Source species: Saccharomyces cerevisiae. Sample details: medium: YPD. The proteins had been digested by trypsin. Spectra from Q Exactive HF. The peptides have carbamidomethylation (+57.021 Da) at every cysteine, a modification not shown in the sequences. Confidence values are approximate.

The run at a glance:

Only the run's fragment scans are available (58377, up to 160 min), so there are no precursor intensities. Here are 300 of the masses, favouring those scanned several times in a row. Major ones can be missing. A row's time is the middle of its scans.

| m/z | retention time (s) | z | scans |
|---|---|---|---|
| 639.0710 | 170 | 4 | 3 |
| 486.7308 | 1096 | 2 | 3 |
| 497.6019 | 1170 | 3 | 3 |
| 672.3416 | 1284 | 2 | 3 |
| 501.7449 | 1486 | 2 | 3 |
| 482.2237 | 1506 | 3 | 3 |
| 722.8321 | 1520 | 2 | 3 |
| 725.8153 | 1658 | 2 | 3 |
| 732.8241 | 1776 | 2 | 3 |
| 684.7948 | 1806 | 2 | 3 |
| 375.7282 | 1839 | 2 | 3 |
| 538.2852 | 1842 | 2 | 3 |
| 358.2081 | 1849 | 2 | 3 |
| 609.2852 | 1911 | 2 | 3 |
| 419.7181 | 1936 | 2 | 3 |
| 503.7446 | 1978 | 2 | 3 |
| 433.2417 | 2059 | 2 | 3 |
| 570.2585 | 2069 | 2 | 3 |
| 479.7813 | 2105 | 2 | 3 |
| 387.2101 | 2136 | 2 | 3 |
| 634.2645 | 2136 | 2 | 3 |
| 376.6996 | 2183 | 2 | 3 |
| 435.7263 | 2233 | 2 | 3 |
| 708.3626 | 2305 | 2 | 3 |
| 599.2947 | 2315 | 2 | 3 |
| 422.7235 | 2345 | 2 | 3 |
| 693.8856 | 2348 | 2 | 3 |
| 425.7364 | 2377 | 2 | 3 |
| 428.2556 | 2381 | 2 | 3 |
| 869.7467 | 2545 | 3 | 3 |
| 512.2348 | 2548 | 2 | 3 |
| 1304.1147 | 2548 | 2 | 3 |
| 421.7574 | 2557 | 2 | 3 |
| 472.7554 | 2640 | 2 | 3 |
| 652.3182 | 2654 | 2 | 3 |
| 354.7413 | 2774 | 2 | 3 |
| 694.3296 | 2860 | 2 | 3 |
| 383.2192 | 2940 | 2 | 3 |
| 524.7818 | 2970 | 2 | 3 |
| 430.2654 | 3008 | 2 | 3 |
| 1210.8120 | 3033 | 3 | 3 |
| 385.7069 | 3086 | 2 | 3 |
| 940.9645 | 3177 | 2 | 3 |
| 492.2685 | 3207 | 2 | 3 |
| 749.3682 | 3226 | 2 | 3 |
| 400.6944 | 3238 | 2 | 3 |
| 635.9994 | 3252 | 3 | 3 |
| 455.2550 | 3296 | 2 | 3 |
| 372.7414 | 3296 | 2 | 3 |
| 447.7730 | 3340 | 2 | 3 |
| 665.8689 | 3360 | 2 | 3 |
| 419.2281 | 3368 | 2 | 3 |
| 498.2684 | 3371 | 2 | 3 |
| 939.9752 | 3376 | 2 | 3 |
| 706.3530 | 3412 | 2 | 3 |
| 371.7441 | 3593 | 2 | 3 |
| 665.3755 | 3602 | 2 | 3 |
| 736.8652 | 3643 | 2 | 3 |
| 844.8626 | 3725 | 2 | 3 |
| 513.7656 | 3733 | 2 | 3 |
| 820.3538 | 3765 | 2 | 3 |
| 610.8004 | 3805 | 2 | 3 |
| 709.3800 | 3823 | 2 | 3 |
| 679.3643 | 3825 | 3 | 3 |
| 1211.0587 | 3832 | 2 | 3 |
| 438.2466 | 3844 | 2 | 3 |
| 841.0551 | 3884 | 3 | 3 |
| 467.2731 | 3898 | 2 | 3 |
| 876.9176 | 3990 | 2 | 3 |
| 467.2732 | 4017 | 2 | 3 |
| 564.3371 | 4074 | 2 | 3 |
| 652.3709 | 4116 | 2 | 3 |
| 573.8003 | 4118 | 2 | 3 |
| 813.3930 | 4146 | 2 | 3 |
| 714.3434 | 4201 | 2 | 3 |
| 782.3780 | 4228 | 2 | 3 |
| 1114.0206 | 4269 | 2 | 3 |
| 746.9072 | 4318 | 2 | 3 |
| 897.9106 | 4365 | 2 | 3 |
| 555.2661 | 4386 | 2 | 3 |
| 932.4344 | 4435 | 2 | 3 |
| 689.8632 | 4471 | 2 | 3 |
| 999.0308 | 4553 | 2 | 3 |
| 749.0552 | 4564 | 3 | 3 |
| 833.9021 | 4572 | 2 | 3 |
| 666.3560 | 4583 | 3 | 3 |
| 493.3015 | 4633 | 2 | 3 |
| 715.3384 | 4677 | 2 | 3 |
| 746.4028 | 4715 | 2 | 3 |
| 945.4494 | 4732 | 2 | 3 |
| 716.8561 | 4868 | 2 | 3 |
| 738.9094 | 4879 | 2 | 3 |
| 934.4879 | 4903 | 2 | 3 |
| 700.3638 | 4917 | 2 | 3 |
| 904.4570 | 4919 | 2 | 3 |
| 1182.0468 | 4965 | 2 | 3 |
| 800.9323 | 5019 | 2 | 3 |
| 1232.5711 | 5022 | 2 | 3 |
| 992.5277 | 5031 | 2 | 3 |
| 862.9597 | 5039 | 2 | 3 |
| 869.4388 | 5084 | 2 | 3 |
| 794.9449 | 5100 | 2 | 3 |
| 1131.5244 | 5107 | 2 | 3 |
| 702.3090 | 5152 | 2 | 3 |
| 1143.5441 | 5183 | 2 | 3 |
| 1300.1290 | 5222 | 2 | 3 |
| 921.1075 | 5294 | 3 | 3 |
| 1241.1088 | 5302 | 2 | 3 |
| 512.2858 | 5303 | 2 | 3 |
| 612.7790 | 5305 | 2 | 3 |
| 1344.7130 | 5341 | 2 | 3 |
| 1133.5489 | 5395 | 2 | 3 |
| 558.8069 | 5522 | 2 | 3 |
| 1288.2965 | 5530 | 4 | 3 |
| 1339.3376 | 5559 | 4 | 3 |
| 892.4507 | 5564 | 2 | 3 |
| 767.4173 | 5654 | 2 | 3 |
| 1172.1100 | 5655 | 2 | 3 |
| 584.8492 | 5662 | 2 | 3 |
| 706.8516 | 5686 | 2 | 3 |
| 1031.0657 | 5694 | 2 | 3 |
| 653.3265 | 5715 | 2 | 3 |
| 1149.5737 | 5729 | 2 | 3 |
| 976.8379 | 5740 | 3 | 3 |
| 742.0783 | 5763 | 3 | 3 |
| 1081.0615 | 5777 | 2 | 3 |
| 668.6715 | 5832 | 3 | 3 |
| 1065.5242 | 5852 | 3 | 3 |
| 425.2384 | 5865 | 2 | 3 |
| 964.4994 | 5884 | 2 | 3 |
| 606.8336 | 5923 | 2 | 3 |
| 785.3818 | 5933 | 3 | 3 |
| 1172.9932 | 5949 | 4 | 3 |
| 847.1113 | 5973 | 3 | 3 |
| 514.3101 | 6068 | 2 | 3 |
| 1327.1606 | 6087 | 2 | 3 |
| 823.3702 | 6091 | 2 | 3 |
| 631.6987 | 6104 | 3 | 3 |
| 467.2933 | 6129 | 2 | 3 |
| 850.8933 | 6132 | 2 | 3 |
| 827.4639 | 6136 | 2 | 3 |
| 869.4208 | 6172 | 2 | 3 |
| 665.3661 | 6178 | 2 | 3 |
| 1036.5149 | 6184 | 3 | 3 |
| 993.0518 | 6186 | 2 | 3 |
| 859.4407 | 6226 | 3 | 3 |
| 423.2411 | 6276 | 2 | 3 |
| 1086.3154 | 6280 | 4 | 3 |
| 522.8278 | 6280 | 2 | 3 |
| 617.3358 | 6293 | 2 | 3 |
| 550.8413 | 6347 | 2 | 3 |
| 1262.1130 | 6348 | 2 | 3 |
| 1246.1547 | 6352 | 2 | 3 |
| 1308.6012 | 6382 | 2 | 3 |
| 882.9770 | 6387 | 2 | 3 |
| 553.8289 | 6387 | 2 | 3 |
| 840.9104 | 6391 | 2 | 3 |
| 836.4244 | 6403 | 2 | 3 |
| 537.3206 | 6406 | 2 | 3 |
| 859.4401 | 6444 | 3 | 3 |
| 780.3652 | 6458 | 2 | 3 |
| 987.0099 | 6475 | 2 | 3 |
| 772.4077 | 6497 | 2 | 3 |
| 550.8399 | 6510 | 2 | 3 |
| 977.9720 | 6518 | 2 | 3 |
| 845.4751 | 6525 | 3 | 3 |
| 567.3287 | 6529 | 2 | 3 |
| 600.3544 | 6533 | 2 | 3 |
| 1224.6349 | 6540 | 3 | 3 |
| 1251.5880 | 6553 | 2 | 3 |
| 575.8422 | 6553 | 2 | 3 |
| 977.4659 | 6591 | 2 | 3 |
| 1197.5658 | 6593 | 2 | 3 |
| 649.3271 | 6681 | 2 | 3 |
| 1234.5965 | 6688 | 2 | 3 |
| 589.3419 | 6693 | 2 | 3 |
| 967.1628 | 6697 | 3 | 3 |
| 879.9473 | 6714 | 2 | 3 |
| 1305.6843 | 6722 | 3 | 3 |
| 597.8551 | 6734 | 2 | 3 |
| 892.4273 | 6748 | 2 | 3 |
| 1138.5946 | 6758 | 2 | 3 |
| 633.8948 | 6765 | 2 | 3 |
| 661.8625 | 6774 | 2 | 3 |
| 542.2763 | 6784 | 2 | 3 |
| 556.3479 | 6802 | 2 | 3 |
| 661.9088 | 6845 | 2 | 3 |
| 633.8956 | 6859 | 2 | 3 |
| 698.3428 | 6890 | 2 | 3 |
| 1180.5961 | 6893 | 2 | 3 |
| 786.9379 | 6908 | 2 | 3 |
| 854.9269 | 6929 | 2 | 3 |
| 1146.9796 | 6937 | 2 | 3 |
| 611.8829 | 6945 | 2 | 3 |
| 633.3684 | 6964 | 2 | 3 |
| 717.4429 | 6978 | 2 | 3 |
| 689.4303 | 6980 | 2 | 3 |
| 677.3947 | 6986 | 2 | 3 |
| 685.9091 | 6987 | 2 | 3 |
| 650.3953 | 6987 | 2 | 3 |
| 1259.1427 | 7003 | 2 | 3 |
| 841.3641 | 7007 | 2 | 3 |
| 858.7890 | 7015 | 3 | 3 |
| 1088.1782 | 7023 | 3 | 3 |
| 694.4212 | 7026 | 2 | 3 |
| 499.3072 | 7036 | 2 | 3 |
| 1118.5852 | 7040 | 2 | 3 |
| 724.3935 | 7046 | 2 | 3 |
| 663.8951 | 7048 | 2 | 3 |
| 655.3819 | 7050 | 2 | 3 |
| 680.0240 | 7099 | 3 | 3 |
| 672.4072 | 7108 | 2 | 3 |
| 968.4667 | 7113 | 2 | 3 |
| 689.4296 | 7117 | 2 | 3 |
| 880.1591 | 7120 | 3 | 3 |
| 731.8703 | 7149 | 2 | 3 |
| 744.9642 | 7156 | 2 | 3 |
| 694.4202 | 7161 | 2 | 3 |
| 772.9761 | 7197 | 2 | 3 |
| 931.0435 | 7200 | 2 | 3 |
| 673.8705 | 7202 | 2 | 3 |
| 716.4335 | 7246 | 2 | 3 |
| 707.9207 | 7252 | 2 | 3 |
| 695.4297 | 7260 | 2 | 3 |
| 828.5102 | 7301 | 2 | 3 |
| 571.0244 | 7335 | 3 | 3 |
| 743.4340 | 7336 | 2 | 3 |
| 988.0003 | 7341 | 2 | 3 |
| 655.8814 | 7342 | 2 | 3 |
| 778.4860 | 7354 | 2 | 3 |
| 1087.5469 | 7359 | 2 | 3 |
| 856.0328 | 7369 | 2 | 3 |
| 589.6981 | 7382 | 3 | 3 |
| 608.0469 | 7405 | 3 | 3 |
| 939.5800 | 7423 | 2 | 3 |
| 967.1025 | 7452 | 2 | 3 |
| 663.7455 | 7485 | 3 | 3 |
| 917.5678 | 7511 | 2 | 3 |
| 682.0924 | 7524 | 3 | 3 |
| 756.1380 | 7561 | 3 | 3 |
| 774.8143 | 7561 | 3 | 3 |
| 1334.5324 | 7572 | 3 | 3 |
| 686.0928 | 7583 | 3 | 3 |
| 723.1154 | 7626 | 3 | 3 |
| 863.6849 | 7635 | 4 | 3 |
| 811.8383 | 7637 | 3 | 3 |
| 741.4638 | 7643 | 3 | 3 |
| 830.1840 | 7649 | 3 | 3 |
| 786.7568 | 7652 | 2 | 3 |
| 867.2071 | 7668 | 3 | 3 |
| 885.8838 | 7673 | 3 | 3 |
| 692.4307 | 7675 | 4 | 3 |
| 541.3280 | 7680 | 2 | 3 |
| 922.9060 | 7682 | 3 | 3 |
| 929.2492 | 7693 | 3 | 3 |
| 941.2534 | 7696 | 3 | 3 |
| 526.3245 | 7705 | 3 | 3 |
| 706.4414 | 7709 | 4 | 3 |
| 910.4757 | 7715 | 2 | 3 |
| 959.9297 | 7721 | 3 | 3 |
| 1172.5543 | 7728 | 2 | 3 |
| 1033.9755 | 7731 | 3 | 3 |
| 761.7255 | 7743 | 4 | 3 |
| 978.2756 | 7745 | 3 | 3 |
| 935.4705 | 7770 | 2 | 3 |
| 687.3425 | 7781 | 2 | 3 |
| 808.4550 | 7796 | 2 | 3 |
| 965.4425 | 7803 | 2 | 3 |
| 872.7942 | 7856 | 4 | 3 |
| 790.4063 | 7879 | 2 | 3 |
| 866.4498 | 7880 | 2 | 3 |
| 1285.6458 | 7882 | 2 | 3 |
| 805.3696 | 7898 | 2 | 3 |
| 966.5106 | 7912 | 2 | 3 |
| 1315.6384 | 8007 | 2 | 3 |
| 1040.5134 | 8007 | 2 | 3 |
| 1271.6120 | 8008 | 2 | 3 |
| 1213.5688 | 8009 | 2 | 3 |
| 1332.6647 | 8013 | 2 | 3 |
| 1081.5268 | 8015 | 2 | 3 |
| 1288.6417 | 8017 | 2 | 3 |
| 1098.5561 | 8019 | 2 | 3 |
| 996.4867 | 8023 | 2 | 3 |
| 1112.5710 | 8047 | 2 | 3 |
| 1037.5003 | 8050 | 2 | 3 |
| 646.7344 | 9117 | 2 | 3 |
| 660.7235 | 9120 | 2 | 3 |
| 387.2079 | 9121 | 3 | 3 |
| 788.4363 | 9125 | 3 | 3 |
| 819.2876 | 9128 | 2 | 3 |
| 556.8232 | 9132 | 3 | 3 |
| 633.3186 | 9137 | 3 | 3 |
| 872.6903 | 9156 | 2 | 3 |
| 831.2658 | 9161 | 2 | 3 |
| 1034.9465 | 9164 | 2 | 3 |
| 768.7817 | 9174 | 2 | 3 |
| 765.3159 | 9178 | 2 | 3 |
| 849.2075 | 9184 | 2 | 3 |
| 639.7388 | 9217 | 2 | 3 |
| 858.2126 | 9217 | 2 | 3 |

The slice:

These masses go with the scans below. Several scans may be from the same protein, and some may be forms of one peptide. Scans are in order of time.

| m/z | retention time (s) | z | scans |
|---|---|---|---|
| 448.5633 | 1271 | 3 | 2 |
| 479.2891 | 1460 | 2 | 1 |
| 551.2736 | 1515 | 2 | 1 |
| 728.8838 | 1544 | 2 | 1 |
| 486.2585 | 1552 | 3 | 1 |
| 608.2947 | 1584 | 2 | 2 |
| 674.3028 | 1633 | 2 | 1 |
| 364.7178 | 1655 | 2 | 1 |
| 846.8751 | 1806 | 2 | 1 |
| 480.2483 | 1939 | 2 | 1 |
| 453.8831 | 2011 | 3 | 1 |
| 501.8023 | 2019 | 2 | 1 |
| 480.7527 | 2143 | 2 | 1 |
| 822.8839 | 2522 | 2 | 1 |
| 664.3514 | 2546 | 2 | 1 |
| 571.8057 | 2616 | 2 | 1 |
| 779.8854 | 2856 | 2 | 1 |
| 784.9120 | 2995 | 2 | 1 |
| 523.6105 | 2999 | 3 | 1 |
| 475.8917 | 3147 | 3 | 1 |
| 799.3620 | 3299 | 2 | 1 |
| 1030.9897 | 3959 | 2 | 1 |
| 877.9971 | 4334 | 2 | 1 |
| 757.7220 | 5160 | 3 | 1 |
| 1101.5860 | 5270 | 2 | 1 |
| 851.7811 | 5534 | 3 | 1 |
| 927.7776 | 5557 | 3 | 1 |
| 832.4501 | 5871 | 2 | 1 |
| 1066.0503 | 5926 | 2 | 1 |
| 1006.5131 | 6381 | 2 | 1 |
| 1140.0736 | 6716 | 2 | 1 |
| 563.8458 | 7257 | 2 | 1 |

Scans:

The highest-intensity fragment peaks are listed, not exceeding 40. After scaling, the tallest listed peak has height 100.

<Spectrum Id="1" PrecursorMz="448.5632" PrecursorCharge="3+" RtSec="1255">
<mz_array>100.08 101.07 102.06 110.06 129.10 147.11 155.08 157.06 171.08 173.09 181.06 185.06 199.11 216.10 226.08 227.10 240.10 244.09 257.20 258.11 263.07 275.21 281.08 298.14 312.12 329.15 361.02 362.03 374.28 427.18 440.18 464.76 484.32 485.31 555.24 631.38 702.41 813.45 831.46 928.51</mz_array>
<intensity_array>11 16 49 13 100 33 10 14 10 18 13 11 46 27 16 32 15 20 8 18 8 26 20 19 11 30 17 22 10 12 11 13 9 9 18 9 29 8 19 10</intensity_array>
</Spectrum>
Ranking: {"NEATPEAEQVKK": "99%"}
From: Protein ZEO1 (ZEO1, Q08245)
Marked peaks: 147.11 y1; 275.21 y2; 374.28 y3; 631.38 y5; 702.41 y6; 831.46 y7; 928.51 y8; 464.76 y8++; 244.09 b2; 129.10 y1-H2O; 257.20 y2-H2O; 484.32 y4-H2O; 485.31 y4-NH3; 813.45 y7-H2O; 226.08 b2-H2O; 216.10 a2; 298.14 internal-PEA; 329.15 internal-AEQ; 427.18 internal-PEAE; 555.24 internal-PEAEQ; 101.07 imm. Q; 102.06 imm. E

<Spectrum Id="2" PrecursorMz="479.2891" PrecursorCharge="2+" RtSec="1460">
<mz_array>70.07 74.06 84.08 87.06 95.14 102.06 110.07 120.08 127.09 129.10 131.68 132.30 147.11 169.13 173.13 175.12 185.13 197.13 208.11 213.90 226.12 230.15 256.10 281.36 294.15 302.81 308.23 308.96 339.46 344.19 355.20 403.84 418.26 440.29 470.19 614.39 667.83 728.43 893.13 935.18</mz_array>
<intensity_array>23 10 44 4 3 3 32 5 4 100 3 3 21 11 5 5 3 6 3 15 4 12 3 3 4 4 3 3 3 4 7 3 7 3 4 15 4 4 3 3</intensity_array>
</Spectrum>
Ranking: {"TKNPVTGIK": "98%"}
From: Inosine-5'-monophosphate dehydrogenase 4 (IMD4, P50094)
Marked peaks: 147.11 y1; 418.26 y4; 614.39 y6; 728.43 y7; 230.15 b2; 344.19 b3; 129.10 y1-H2O; 74.06 a1; 355.20 internal-PVTG; 70.07 imm. P; 84.08 imm. K-NH3; 87.06 imm. N

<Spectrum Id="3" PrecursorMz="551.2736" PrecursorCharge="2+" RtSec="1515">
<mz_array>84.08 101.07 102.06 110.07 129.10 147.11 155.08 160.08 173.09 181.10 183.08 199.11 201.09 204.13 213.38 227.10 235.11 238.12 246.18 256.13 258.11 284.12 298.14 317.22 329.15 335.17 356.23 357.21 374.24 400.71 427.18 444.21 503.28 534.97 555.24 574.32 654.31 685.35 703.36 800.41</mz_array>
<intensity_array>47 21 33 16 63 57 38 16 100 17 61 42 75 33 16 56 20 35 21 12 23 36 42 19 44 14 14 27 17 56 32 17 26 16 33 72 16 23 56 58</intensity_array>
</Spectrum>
Ranking: {"EATPEAEQVK": "99%"}
From: Protein ZEO1 (ZEO1, Q08245)
Marked peaks: 147.11 y1; 246.18 y2; 374.24 y3; 503.28 y4; 574.32 y5; 703.36 y6; 800.41 y7; 400.71 y7++; 201.09 b2; 129.10 y1-H2O; 356.23 y3-H2O; 357.21 y3-NH3; 685.35 y6-H2O; 183.08 b2-H2O; 284.12 b3-H2O; 102.06 a1; 173.09 a2; 181.10 internal-TP-H2O; 199.11 internal-TP; 227.10 internal-PE; 258.11 internal-EQ; 298.14 internal-PEA; 329.15 internal-AEQ; 427.18 internal-PEAE; 555.24 internal-PEAEQ; 654.31 internal-PEAEQV; 84.08 imm. K-NH3; 101.07 imm. Q

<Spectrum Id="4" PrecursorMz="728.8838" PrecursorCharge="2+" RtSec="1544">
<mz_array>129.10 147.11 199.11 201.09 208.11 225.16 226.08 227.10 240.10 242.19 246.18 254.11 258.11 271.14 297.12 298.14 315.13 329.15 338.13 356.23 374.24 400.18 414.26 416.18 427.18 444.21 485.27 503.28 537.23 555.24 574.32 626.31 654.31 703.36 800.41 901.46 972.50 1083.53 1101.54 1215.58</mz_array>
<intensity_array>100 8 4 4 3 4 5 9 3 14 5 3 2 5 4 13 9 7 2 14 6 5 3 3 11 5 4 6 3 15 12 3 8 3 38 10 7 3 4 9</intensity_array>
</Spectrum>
Against scan 3, the neutral mass is about 355.22 Da heavier. Recurring here: that scan's y1, y2, y3, y4, y5, y6 and y7.
Ranking: {"LKNEATPEAEQVK": "99%"}
From: Protein ZEO1 (ZEO1, Q08245)
Marked peaks: 147.11 y1; 246.18 y2; 374.24 y3; 503.28 y4; 574.32 y5; 703.36 y6; 800.41 y7; 901.46 y8; 972.50 y9; 1101.54 y10; 1215.58 y11; 242.19 b2; 356.23 b3; 485.27 b4; 1083.53 b10; 129.10 y1-H2O; 225.16 b2-NH3; 297.12 internal-NEA-H2O; 298.14 internal-PEA; 315.13 internal-NEA; 329.15 internal-AEQ; 416.18 internal-NEAT; 427.18 internal-PEAE; 555.24 internal-PEAEQ; 654.31 internal-PEAEQV

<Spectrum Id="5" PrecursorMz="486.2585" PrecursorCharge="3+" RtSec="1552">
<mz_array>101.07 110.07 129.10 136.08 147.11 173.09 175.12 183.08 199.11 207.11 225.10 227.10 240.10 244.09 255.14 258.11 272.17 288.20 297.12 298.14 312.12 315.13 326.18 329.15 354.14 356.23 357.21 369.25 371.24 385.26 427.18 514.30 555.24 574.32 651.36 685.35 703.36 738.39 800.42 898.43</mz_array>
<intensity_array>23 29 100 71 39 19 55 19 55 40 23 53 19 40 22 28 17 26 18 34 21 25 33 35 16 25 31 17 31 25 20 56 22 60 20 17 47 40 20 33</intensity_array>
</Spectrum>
Same neutral mass as scan 4, at another charge and at about the same time. The peaks in common include scan 4's b3, y1, y5, y6 and y7.
Ranking: {"LKNEATPEAEQVK": "90%"}
From: Protein ZEO1 (ZEO1, Q08245)
Marked peaks: 147.11 y1; 574.32 y5; 703.36 y6; 800.42 y7; 356.23 b3; 129.10 y1-H2O; 357.21 y3-NH3; 685.35 y6-H2O; 101.07 imm. Q

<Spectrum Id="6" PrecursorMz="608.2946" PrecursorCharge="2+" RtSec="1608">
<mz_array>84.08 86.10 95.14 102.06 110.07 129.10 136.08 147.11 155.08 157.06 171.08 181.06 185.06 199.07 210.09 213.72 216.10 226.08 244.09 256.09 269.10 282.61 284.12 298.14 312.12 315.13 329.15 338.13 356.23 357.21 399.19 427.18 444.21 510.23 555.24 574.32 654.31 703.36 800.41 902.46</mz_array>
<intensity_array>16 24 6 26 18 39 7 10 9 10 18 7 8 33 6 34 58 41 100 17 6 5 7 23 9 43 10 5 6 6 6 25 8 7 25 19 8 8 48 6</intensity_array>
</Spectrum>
Relative to scan 3, this peptide measures about 114.04 Da heavier. The peaks in common include scan 3's y1, y5, y6 and y7. Shifted by that mass: scan 3's b2 to 315.13 (b3 here).
Ranking: {"NEATPEAEQVK": "99%"}
From: Protein ZEO1 (ZEO1, Q08245)
Marked peaks: 147.11 y1; 574.32 y5; 703.36 y6; 800.41 y7; 244.09 b2; 315.13 b3; 129.10 y1-H2O; 356.23 y3-H2O; 357.21 y3-NH3; 226.08 b2-H2O; 216.10 a2; 298.14 internal-PEA; 329.15 internal-AEQ; 399.19 internal-EATP; 427.18 internal-PEAE; 555.24 internal-PEAEQ; 654.31 internal-PEAEQV; 84.08 imm. K-NH3; 102.06 imm. E

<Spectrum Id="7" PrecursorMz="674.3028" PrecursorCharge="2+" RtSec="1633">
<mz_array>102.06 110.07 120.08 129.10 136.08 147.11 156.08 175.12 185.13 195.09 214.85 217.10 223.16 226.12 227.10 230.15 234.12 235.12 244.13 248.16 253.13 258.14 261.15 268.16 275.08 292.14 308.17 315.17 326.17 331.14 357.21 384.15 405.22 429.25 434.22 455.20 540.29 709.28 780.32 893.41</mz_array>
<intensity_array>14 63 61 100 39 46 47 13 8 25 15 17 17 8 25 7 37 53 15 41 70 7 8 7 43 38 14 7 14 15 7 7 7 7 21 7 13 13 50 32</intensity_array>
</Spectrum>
Ranking: {"YPGHIACDGETK": "99%"}
From: Free methionine-R-sulfoxide reductase (YKL069W, P36088)
Marked peaks: 147.11 y1; 248.16 y2; 434.22 y4; 709.28 y6; 780.32 y7; 893.41 y8; 455.20 b4; 129.10 y1-H2O; 230.15 y2-H2O; 292.14 internal-PGH; 308.17 internal-GHI; 405.22 internal-PGHI; 102.06 imm. E; 110.07 imm. H; 136.08 imm. Y

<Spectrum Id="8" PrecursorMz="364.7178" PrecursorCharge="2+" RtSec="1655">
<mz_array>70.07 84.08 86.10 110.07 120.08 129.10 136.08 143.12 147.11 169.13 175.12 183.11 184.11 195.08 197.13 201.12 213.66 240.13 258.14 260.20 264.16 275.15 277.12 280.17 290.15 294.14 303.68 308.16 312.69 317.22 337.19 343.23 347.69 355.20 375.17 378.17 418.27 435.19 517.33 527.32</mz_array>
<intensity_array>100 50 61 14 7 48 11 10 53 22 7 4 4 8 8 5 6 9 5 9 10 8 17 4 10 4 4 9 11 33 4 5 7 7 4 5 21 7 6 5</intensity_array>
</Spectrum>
Ranking: {"NPVTGIK": "99%"}
From: Inosine-5'-monophosphate dehydrogenase 4 (IMD4, P50094)
Marked peaks: 147.11 y1; 260.20 y2; 317.22 y3; 418.27 y4; 517.33 y5; 129.10 y1-H2O; 201.12 y4-NH3++; 195.08 b2-NH3; 294.14 b3-NH3; 184.11 a2; 169.13 internal-PV-CO; 197.13 internal-PV; 240.13 internal-VTG-H2O; 258.14 internal-VTG; 355.20 internal-PVTG; 70.07 imm. P; 84.08 imm. K-NH3; 86.10 imm. L/I

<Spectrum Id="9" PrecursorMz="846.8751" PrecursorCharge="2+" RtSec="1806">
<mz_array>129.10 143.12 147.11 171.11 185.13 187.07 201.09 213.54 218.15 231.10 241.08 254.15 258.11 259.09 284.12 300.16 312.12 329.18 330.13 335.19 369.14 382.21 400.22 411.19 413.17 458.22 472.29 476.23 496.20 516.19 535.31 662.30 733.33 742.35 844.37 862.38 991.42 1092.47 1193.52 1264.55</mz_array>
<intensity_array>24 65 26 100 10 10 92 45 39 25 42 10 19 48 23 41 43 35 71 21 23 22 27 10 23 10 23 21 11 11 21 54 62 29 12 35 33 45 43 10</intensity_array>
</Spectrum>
Ranking: {"VAEEATTEEAGEEEAK": "99%"}
From: Small ribosomal subunit protein uS2A (RPS0A, P32905)
Marked peaks: 147.11 y1; 218.15 y2; 476.23 y4; 662.30 y6; 733.33 y7; 862.38 y8; 991.42 y9; 1092.47 y10; 1193.52 y11; 1264.55 y12; 171.11 b2; 300.16 b3; 129.10 y1-H2O; 329.18 y3-H2O; 458.22 y4-H2O; 844.37 y8-H2O; 411.19 b4-H2O; 143.12 a2; 187.07 internal-GE; 201.09 internal-AE; 231.10 internal-TE; 241.08 internal-EE-H2O; 258.11 internal-EAG; 259.09 internal-EE; 312.12 internal-AEE-H2O; 330.13 internal-AEE

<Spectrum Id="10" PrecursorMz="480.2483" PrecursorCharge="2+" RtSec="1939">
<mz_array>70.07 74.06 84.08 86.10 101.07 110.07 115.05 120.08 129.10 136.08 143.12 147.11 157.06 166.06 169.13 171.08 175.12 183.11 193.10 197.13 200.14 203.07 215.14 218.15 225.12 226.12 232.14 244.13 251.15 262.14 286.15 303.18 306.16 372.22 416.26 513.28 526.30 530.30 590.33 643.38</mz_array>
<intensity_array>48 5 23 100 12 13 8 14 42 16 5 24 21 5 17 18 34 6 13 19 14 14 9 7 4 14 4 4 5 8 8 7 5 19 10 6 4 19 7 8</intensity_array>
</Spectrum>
Ranking: {"SDNLNLQR": "99%"}
From: Vacuolar protein 8 (VAC8, P39968)
Marked peaks: 175.12 y1; 303.18 y2; 416.26 y3; 530.30 y4; 203.07 b2; 286.15 y2-NH3; 513.28 y4-NH3; 86.10 imm. L/I; 101.07 imm. Q

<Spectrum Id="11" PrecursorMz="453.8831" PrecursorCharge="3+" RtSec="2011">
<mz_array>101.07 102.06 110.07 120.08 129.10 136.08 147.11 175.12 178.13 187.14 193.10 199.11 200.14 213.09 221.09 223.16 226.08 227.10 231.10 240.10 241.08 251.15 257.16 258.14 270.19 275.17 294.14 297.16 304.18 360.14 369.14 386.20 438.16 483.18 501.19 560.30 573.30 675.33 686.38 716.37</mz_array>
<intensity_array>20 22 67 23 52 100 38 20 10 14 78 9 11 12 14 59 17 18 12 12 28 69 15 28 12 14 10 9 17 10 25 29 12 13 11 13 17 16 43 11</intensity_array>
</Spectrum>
Ranking: {"EEQNIADGVEQK": "90%"}
From: Protein ZEO1 (ZEO1, Q08245)
Marked peaks: 147.11 y1; 275.17 y2; 560.30 y5; 675.33 y6; 501.19 b4; 129.10 y1-H2O; 257.16 y2-H2O; 258.14 y2-NH3; 386.20 y3-H2O; 241.08 b2-H2O; 369.14 b3-H2O; 483.18 b4-H2O; 102.06 a1; 231.10 a2; 101.07 imm. Q

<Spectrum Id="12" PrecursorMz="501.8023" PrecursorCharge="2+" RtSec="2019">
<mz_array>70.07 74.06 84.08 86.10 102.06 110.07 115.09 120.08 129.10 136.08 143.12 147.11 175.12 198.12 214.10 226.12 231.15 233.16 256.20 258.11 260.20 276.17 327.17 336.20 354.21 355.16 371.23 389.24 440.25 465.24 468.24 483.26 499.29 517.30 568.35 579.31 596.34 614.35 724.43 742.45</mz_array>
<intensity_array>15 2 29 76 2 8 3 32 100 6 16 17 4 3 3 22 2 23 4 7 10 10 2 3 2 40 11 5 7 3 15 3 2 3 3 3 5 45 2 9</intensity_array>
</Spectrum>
Ranking: {"IFKPQEIK": "99%"}
From: Proteasome subunit alpha type-3 (PRE9, P23638)
Marked peaks: 147.11 y1; 260.20 y2; 389.24 y3; 517.30 y4; 614.35 y5; 742.45 y6; 129.10 y1-H2O; 371.23 y3-H2O; 499.29 y4-H2O; 596.34 y5-H2O; 724.43 y6-H2O; 233.16 a2; 198.12 internal-PQ-CO; 226.12 internal-PQ; 258.11 internal-QE; 276.17 internal-FK; 354.21 internal-KPQ; 355.16 internal-PQE; 468.24 internal-PQEI; 483.26 internal-KPQE; 70.07 imm. P; 84.08 imm. K-NH3; 86.10 imm. L/I; 102.06 imm. E; 120.08 imm. F

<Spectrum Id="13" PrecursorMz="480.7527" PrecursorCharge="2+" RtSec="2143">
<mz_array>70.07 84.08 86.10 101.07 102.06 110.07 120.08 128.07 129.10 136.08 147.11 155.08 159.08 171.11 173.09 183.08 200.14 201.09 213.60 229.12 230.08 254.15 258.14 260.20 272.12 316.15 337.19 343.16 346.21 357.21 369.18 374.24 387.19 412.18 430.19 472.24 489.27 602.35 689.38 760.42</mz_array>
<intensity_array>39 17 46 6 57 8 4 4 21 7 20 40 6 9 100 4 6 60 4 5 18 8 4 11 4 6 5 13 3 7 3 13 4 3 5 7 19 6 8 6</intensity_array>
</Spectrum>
Ranking: {"AEASIDNLK": "99%"}
From: Protein ZEO1 (ZEO1, Q08245)
Marked peaks: 147.11 y1; 260.20 y2; 374.24 y3; 489.27 y4; 602.35 y5; 689.38 y6; 760.42 y7; 201.09 b2; 272.12 b3; 472.24 b5; 129.10 y1-H2O; 357.21 y3-NH3; 183.08 b2-H2O; 173.09 a2; 159.08 internal-AS; 229.12 internal-ID; 230.08 internal-DN; 316.15 internal-SID; 343.16 internal-IDN; 387.19 internal-ASID; 430.19 internal-SIDN; 84.08 imm. K-NH3; 86.10 imm. L/I; 102.06 imm. E

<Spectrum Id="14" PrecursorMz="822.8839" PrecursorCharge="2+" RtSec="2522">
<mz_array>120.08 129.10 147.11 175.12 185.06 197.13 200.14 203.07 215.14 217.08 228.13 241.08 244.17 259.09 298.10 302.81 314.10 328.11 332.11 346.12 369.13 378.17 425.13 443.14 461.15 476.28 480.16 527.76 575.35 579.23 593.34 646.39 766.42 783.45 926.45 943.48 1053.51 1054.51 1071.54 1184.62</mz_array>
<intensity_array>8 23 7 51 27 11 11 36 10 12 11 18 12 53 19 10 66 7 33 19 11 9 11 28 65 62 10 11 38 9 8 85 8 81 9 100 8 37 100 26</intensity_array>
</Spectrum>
Ranking: {"DSEEIQCHAVSTLR": "99%"}
From: Vacuolar protein 8 (VAC8, P39968)
Marked peaks: 175.12 y1; 476.28 y4; 575.35 y5; 646.39 y6; 783.45 y7; 943.48 y8; 1071.54 y9; 1184.62 y10; 203.07 b2; 332.11 b3; 461.15 b4; 766.42 y7-NH3; 926.45 y8-NH3; 1053.51 y9-H2O; 1054.51 y9-NH3; 527.76 y9-NH3++; 185.06 b2-H2O; 314.10 b3-H2O; 443.14 b4-H2O; 197.13 internal-TL-H2O; 215.14 internal-TL; 217.08 internal-SE; 241.08 internal-EE-H2O; 259.09 internal-EE; 298.10 internal-CH; 328.11 internal-SEE-H2O; 346.12 internal-SEE; 369.13 internal-CHA

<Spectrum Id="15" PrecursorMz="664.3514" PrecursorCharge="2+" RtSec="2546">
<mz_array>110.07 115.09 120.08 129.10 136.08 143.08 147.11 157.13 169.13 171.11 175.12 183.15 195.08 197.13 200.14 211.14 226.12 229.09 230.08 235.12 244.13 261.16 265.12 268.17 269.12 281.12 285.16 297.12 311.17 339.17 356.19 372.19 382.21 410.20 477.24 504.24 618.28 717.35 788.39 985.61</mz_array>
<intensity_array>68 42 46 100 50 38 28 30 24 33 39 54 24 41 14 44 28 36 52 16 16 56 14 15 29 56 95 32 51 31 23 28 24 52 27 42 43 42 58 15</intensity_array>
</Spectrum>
Ranking: {"AALGNLAVNNENK": "99%"}
From: Vacuolar protein 8 (VAC8, P39968)
Marked peaks: 147.11 y1; 261.16 y2; 504.24 y4; 618.28 y5; 717.35 y6; 788.39 y7; 143.08 b2; 129.10 y1-H2O; 244.13 y2-NH3; 372.19 y3-H2O; 410.20 b5-NH3; 115.09 a2; 285.16 internal-LGN; 356.19 internal-ALGN

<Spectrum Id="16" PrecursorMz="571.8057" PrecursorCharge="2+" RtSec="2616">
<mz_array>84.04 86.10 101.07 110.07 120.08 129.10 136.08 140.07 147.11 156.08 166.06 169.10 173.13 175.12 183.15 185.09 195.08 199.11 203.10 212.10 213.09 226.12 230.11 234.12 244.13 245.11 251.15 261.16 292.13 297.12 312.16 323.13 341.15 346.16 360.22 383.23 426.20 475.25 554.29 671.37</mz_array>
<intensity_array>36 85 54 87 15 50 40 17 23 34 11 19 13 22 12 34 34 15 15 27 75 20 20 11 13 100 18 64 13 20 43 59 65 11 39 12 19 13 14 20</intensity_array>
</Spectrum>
Ranking: {"ETQIVPDVNK": "99%"}
From: Free methionine-R-sulfoxide reductase (YKL069W, P36088)
Marked peaks: 147.11 y1; 261.16 y2; 360.22 y3; 475.25 y4; 671.37 y6; 129.10 y1-H2O; 244.13 y2-NH3; 213.09 b2-H2O; 341.15 b3-H2O; 203.10 a2; 312.16 internal-VPD; 426.20 internal-PDVN; 84.04 imm. E-H2O; 86.10 imm. L/I; 101.07 imm. Q

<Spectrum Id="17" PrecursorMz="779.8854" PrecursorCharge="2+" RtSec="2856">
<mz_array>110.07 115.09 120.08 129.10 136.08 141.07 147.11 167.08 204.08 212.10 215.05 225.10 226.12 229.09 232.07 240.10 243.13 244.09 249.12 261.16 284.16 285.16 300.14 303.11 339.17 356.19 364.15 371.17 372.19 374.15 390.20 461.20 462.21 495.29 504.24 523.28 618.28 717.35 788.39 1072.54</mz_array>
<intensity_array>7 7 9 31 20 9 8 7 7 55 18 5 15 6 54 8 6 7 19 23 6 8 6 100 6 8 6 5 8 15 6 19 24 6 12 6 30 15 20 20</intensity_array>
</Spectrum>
Compared with scan 15, the neutral mass is about 231.07 Da heavier. Recurring here: that scan's y1, y2, y4, y5, y6 and y7. Shifted by that mass: that scan's b2 to 374.15 (b4 here).
Ranking: {"ACAALGNLAVNNENK": "99%"}
From: Vacuolar protein 8 (VAC8, P39968)
Marked peaks: 147.11 y1; 261.16 y2; 390.20 y3; 504.24 y4; 618.28 y5; 717.35 y6; 788.39 y7; 1072.54 y10; 232.07 b2; 303.11 b3; 374.15 b4; 129.10 y1-H2O; 372.19 y3-H2O; 204.08 a2; 229.09 internal-NN; 244.09 internal-NE; 285.16 internal-LGN; 356.19 internal-ALGN

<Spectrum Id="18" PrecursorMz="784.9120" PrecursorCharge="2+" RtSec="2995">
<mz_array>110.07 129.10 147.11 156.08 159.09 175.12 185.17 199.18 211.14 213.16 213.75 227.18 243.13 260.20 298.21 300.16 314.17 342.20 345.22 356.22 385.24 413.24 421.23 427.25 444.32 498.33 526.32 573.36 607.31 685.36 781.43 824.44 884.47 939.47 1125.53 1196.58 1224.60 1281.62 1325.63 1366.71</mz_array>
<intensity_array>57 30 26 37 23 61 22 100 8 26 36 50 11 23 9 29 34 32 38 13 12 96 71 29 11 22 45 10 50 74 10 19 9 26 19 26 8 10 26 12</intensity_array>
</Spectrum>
Ranking: {"IIEAWDRPNEGIR": "99%"}
From: Vacuolar protein 8 (VAC8, P39968)
Marked peaks: 175.12 y1; 345.22 y3; 685.36 y6; 421.23 y7++; 607.31 y10++; 227.18 b2; 356.22 b3; 427.25 b4; 884.47 b7; 1224.60 b10; 1281.62 b11; 824.44 y7-NH3; 939.47 y8-NH3; 1125.53 y9-NH3; 1196.58 y10-NH3; 1325.63 y11-NH3; 199.18 a2; 243.13 internal-IE; 300.16 internal-EGI; 314.17 internal-IEA; 159.09 imm. W

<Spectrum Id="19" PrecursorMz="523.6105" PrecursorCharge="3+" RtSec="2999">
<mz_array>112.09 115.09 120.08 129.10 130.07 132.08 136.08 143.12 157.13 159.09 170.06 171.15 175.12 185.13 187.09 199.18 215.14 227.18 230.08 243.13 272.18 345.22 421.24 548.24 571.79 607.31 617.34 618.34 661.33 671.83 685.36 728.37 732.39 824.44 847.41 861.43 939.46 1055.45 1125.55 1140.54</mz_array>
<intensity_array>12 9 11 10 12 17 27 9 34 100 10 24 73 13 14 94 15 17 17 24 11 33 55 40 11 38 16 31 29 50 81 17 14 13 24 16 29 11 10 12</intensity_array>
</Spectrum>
Same neutral mass as scan 18, in a different charge state and at about the same time. The peaks in common include that scan's b2, y1, y3, y6, y7++ and y10++.
Ranking: {"IIEAWDRPNEGIR": "99%"}
From: Vacuolar protein 8 (VAC8, P39968)
Marked peaks: 175.12 y1; 345.22 y3; 685.36 y6; 421.24 y7++; 571.79 y9++; 607.31 y10++; 671.83 y11++; 227.18 b2; 824.44 y7-NH3; 939.46 y8-NH3; 1125.55 y9-NH3; 199.18 a2; 215.14 internal-IE-CO; 243.13 internal-IE; 112.09 imm. R-NH3; 159.09 imm. W

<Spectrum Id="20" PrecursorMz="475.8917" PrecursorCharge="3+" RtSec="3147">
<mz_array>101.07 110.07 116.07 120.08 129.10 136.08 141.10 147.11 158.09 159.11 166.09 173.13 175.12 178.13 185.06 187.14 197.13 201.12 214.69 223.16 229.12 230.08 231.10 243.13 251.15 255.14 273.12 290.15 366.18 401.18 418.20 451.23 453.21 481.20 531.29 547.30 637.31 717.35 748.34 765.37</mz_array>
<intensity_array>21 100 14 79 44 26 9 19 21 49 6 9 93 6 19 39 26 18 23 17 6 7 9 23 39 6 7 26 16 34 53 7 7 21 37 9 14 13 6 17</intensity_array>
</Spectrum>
Ranking: {"DDLHLDGELQDR": "99%"}
From: Cell membrane protein YLR413W (YLR413W, Q06689)
Marked peaks: 175.12 y1; 290.15 y2; 418.20 y3; 531.29 y4; 717.35 y6; 481.20 b4; 158.09 y1-NH3; 273.12 y2-NH3; 401.18 y3-NH3; 453.21 a4; 201.12 internal-DL-CO; 223.16 internal-LH-CO; 229.12 internal-DL; 243.13 internal-EL; 251.15 internal-LH; 366.18 internal-DLH; 101.07 imm. Q; 110.07 imm. H

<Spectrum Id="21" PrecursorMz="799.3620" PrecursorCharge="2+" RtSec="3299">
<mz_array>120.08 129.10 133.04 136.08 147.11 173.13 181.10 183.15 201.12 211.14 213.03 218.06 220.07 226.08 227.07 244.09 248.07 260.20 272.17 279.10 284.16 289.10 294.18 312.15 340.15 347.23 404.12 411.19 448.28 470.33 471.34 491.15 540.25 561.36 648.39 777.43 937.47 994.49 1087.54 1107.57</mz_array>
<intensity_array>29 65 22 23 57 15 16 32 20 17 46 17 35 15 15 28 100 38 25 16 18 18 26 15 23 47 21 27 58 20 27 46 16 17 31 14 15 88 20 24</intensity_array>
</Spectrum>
Ranking: {"SCQDIGCESLTSLK": "99%"}
From: Inosine-5'-monophosphate dehydrogenase 4 (IMD4, P50094)
Marked peaks: 147.11 y1; 260.20 y2; 347.23 y3; 448.28 y4; 561.36 y5; 648.39 y6; 777.43 y7; 937.47 y8; 994.49 y9; 1107.57 y10; 248.07 b2; 491.15 b4; 129.10 y1-H2O; 220.07 a2; 173.13 internal-SL-CO; 201.12 internal-SL; 218.06 internal-GC; 244.09 internal-QD; 289.10 internal-CQ; 404.12 internal-CQD; 133.04 imm. C(cam)

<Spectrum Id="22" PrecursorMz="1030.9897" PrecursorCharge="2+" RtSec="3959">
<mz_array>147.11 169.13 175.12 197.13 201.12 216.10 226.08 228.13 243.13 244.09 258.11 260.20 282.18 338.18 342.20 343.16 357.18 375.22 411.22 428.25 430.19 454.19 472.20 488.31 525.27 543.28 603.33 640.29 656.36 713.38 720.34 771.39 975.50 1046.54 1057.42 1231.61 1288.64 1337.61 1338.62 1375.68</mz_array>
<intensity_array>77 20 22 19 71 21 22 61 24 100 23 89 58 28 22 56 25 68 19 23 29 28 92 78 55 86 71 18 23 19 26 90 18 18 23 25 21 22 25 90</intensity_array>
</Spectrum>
Ranking: {"SQNQEVSGNAAAALANLCSR": "90%"}
From: Vacuolar protein 8 (VAC8, P39968)
Marked peaks: 175.12 y1; 720.34 y6; 975.50 y9; 1046.54 y10; 1231.61 y12; 1288.64 y13; 1375.68 y14; 216.10 b2

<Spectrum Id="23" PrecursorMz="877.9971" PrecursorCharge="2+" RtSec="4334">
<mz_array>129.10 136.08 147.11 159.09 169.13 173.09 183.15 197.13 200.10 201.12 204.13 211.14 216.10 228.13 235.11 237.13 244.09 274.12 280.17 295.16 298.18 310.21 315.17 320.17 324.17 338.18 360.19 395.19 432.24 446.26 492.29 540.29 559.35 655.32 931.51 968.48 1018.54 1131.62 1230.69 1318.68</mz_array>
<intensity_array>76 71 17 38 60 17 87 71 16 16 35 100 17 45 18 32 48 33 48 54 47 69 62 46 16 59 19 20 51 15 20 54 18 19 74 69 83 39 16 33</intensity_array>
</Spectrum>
Ranking: {"INSPIVISPTTTVGEVK": "99%"}
From: Inosine-5'-monophosphate dehydrogenase 4 (IMD4, P50094)
Marked peaks: 147.11 y1; 432.24 y4; 931.51 y9; 1018.54 y10; 1131.62 y11; 1230.69 y12; 228.13 b2; 315.17 b3; 129.10 y1-H2O; 395.19 b4-NH3; 280.17 internal-SPI-H2O; 298.18 internal-SPI; 310.21 internal-PIV

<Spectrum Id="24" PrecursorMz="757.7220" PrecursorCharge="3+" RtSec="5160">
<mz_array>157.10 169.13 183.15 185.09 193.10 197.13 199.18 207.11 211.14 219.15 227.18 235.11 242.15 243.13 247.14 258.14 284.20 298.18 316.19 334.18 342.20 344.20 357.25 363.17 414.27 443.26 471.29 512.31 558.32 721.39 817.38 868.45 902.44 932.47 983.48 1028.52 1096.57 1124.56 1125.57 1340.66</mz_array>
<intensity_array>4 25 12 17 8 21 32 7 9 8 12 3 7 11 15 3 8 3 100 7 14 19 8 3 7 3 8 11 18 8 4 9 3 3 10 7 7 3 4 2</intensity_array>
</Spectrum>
Ranking: {"LLGYLEDKDQLDFYSGGPLK": "99%"}
From: Vacuolar protein 8 (VAC8, P39968)
Marked peaks: 357.25 y3; 414.27 y4; 471.29 y5; 558.32 y6; 721.39 y7; 868.45 y8; 983.48 y9; 1096.57 y10; 227.18 b2; 284.20 b3; 199.18 a2; 334.18 internal-LGY

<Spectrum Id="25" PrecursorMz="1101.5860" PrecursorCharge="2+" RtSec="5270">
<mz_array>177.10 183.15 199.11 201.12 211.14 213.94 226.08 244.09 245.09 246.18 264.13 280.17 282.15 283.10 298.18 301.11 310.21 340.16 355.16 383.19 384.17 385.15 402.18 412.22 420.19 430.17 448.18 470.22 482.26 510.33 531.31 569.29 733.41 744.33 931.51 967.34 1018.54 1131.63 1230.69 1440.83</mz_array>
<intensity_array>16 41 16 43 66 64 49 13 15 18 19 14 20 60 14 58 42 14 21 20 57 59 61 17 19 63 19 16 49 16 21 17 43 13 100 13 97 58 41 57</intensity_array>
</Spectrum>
Relative to scan 23, this peptide measures about 447.18 Da heavier. Shared peaks include that scan's y9, y10, y11 and y12.
Ranking: {"ENGFINSPIVISPTTTVGEVK": "99%"}
From: Inosine-5'-monophosphate dehydrogenase 4 (IMD4, P50094)
Marked peaks: 246.18 y2; 531.31 y5; 733.41 y7; 931.51 y9; 1018.54 y10; 1131.63 y11; 1230.69 y12; 1440.83 y14; 244.09 b2; 301.11 b3; 448.18 b4; 226.08 b2-H2O; 283.10 b3-H2O; 430.17 b4-H2O; 744.33 b7-H2O; 420.19 a4; 183.15 internal-PI-CO; 199.11 internal-PT; 201.12 internal-IS; 211.14 internal-PI; 280.17 internal-SPI-H2O; 298.18 internal-SPI; 310.21 internal-PIV; 412.22 internal-INSP; 510.33 internal-PIVIS

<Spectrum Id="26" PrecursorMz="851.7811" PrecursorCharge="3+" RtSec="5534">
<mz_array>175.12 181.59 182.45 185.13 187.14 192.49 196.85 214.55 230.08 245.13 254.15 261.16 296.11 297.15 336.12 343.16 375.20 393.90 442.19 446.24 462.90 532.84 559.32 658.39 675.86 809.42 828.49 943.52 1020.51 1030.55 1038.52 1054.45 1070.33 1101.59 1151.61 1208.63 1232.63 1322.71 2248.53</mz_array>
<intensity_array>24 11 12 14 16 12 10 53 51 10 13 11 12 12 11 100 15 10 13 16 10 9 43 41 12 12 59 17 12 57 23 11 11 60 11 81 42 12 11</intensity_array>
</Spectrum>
Ranking: {"ALESISHAGTAIGIMASDGIVLAAER": "99%"}
From: Proteasome subunit alpha type-3 (PRE9, P23638)
Marked peaks: 175.12 y1; 375.20 y3; 446.24 y4; 559.32 y5; 658.39 y6; 828.49 y8; 943.52 y9; 1030.55 y10; 1101.59 y11; 1232.63 y12; 185.13 b2; 809.42 b8; 1038.52 b11; 1151.61 b12; 1208.63 b13; 1020.51 b11-H2O

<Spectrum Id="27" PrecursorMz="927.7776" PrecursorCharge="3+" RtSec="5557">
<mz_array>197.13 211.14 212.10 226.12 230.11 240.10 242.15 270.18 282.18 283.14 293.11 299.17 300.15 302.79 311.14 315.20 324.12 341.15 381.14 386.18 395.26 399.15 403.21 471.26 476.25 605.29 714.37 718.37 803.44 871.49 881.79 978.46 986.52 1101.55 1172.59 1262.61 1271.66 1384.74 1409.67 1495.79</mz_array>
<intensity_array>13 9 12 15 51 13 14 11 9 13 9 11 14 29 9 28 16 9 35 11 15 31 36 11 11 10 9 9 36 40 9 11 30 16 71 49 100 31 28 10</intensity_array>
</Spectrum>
Ranking: {"QETGLIANYNELKDDVMELENTNK": "60%"}
From: Low-affinity phosphate transporter PHO91 (PHO91, P27514), if the peptide is right
Marked peaks: 476.25 y4; 605.29 y5; 718.37 y6; 978.46 y8; 1262.61 y22++; 240.10 b2-H2O; 341.15 b3-H2O; 399.15 b4-NH3; 230.11 a2; 299.17 internal-IAN

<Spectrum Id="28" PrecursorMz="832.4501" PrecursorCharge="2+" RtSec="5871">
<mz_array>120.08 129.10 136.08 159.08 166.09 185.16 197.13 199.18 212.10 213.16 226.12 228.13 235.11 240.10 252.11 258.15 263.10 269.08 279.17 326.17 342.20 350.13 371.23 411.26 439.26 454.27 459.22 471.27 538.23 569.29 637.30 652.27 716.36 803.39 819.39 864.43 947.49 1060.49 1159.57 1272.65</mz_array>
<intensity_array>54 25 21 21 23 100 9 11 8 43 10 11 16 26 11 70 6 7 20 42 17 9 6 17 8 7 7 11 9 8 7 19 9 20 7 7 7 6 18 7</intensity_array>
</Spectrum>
Ranking: {"IVEQSFDKPDLILF": "99%"}
From: Translation initiation factor eIF2B subunit epsilon (GCD6, P32501)
Marked peaks: 166.09 y1; 279.17 y2; 213.16 b2; 342.20 b3; 819.39 b7; 947.49 b8; 1159.57 b10; 1272.65 b11; 185.16 a2; 326.17 internal-PDL; 350.13 internal-SFD; 439.26 internal-PDLI; 454.27 internal-KPDL; 120.08 imm. F

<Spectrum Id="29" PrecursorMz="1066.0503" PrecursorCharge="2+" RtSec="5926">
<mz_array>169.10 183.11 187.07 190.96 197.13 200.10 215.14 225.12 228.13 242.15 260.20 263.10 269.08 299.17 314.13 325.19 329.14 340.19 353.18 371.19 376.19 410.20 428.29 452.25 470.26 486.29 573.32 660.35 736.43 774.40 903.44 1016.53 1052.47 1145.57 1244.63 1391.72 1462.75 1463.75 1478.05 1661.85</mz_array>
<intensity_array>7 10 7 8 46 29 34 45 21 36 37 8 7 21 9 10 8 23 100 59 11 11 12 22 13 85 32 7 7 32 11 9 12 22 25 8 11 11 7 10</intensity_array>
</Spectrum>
Ranking: {"ELQVAQAFVELENSSPELK": "99%"}
From: Small ribosomal subunit protein eS7A (RPS7A, P26786)
Marked peaks: 260.20 y2; 486.29 y4; 573.32 y5; 660.35 y6; 774.40 y7; 903.44 y8; 1016.53 y9; 1145.57 y10; 1244.63 y11; 1391.72 y12; 1462.75 y13; 1661.85 y15; 371.19 b3; 470.26 b4; 225.12 b2-H2O; 353.18 b3-H2O; 452.25 b4-H2O; 215.14 a2; 200.10 internal-AQ; 228.13 internal-QV; 242.15 internal-LQ; 299.17 internal-QVA; 314.13 internal-SPE; 340.19 internal-PEL; 376.19 internal-FVE; 1463.75 y13 isotope

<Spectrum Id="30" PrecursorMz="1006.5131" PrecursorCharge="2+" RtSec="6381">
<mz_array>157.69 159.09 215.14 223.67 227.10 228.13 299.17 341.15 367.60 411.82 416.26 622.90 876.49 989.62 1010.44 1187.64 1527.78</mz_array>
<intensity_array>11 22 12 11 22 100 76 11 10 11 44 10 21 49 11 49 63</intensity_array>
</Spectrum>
Ranking: {"VQAWPENPVDVFVDQIR": "90%"}
From: 25S rRNA (adenine(645)-N(1))-methyltransferase (RRP8, P38961)
Marked peaks: 416.26 y3; 876.49 y7; 1187.64 y10; 1527.78 y13; 228.13 b2; 299.17 b3; 227.10 internal-PE; 341.15 internal-PEN; 159.09 imm. W

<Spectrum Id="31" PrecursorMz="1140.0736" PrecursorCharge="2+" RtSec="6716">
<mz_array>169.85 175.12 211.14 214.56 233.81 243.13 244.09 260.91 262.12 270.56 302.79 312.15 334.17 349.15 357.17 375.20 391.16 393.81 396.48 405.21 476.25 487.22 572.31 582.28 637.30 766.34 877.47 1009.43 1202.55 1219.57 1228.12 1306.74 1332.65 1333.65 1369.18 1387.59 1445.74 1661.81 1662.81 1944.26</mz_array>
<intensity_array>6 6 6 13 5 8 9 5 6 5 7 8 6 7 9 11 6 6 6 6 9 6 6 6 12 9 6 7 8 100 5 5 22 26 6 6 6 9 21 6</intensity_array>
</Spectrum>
Ranking: {"LENFLSELLPINEESNFNR as its M+1 isotope": "99%"}
From: THO complex subunit HPR1 (HPR1, P17629)
Marked peaks: 175.12 y1; 637.30 y5; 766.34 y6; 1009.43 y8; 1219.57 y10; 1332.65 y11; 1445.74 y12; 1661.81 y14; 243.13 b2; 357.17 b3; 1202.55 y10-NH3; 487.22 b4-NH3; 211.14 internal-LP; 244.09 internal-EN; 262.12 internal-NF; 349.15 internal-SNF; 375.20 internal-NFL; 391.16 internal-ENF; 1333.65 y11 isotope; 1662.81 y14 isotope

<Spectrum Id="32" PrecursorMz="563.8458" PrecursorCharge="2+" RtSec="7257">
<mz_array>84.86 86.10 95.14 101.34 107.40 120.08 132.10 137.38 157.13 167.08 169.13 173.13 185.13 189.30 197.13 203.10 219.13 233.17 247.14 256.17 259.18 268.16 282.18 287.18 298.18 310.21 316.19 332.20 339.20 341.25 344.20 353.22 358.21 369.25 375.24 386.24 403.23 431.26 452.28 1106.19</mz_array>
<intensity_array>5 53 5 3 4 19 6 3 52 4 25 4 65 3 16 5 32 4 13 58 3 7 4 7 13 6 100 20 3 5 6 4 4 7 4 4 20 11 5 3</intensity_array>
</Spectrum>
Ranking: {"ALAIFVPVPSL": "99%"}
From: Small ribosomal subunit protein eS7A (RPS7A, P26786)
Marked peaks: 132.10 y1; 219.13 y2; 316.19 y3; 185.13 b2; 256.17 b3; 369.25 b4; 298.18 y3-H2O; 157.13 a2; 341.25 a4; 169.13 internal-VP-CO; 197.13 internal-VP; 247.14 internal-FV; 332.20 internal-AIF; 344.20 internal-FVP; 431.26 internal-AIFV; 86.10 imm. L/I; 120.08 imm. F

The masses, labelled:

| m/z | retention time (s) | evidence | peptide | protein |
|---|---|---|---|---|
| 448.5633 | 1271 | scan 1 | NEATPEAEQVKK | ZEO1 |
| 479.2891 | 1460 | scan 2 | TKNPVTGIK | IMD4 |
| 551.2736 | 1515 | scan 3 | EATPEAEQVK | ZEO1 |
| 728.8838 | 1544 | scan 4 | LKNEATPEAEQVK | ZEO1 |
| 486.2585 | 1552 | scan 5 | LKNEATPEAEQVK | ZEO1 |
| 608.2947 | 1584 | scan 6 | NEATPEAEQVK | ZEO1 |
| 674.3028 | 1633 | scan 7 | YPGHIACDGETK | YKL069W |
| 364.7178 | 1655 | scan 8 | NPVTGIK | IMD4 |
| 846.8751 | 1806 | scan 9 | VAEEATTEEAGEEEAK | RPS0A |
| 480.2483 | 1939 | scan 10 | SDNLNLQR | VAC8 |
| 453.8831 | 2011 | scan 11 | EEQNIADGVEQK | ZEO1 |
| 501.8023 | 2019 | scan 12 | IFKPQEIK | PRE9 |
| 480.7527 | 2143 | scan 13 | AEASIDNLK | ZEO1 |
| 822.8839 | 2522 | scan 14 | DSEEIQCHAVSTLR | VAC8 |
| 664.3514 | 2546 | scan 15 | AALGNLAVNNENK | VAC8 |
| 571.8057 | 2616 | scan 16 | ETQIVPDVNK | YKL069W |
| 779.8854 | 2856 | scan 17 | ACAALGNLAVNNENK | VAC8 |
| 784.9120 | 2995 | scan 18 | IIEAWDRPNEGIR | VAC8 |
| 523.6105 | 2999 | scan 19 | IIEAWDRPNEGIR | VAC8 |
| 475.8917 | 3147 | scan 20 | DDLHLDGELQDR | YLR413W |
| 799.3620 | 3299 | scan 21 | SCQDIGCESLTSLK | IMD4 |
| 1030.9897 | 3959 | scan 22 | SQNQEVSGNAAAALANLCSR | VAC8 |
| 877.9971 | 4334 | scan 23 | INSPIVISPTTTVGEVK | IMD4 |
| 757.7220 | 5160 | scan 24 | LLGYLEDKDQLDFYSGGPLK | VAC8 |
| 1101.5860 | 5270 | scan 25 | ENGFINSPIVISPTTTVGEVK | IMD4 |
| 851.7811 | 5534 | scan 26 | ALESISHAGTAIGIMASDGIVLAAER | PRE9 |
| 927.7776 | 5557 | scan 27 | QETGLIANYNELKDDVMELENTNK (uncertain) | PHO91, if the peptide is right |
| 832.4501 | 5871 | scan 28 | IVEQSFDKPDLILF | GCD6 |
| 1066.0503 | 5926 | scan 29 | ELQVAQAFVELENSSPELK | RPS7A |
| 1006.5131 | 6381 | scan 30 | VQAWPENPVDVFVDQIR | RRP8 |
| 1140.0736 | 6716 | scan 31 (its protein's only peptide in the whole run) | LENFLSELLPINEESNFNR as its M+1 isotope | HPR1 (rests on one peptide) |
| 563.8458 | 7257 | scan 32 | ALAIFVPVPSL | RPS7A |

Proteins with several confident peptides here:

- Scans 1, 3, 4, 5, 6, 11 and 13: 6 peptides of Protein ZEO1 (ZEO1, Q08245). These scans cover residues 37-69 of its 113 residues.
- Scans 2, 8, 21, 23 and 25: 5 peptides of Inosine-5'-monophosphate dehydrogenase 4 (IMD4, P50094). These scans cover residues 119-139, 186-194 and 476-489 of its 524 residues.
- Scans 7 and 16: 2 peptides of Free methionine-R-sulfoxide reductase (YKL069W, P36088). These scans cover residues 109-130 of its 180 residues.
- Scans 10, 14, 15, 17, 18, 19, 22 and 24: 7 peptides of Vacuolar protein 8 (VAC8, P39968). These scans cover residues 31-50, 58-65, 105-119, 346-359, 428-447 and 454-466 of its 578 residues.
- Scans 12 and 26: 2 peptides of Proteasome subunit alpha type-3 (PRE9, P23638). These scans cover residues 25-50 and 229-236 of its 258 residues.
- Scans 29 and 32: 2 peptides of Small ribosomal subunit protein eS7A (RPS7A, P26786). These scans cover residues 17-35 and 57-67 of its 190 residues.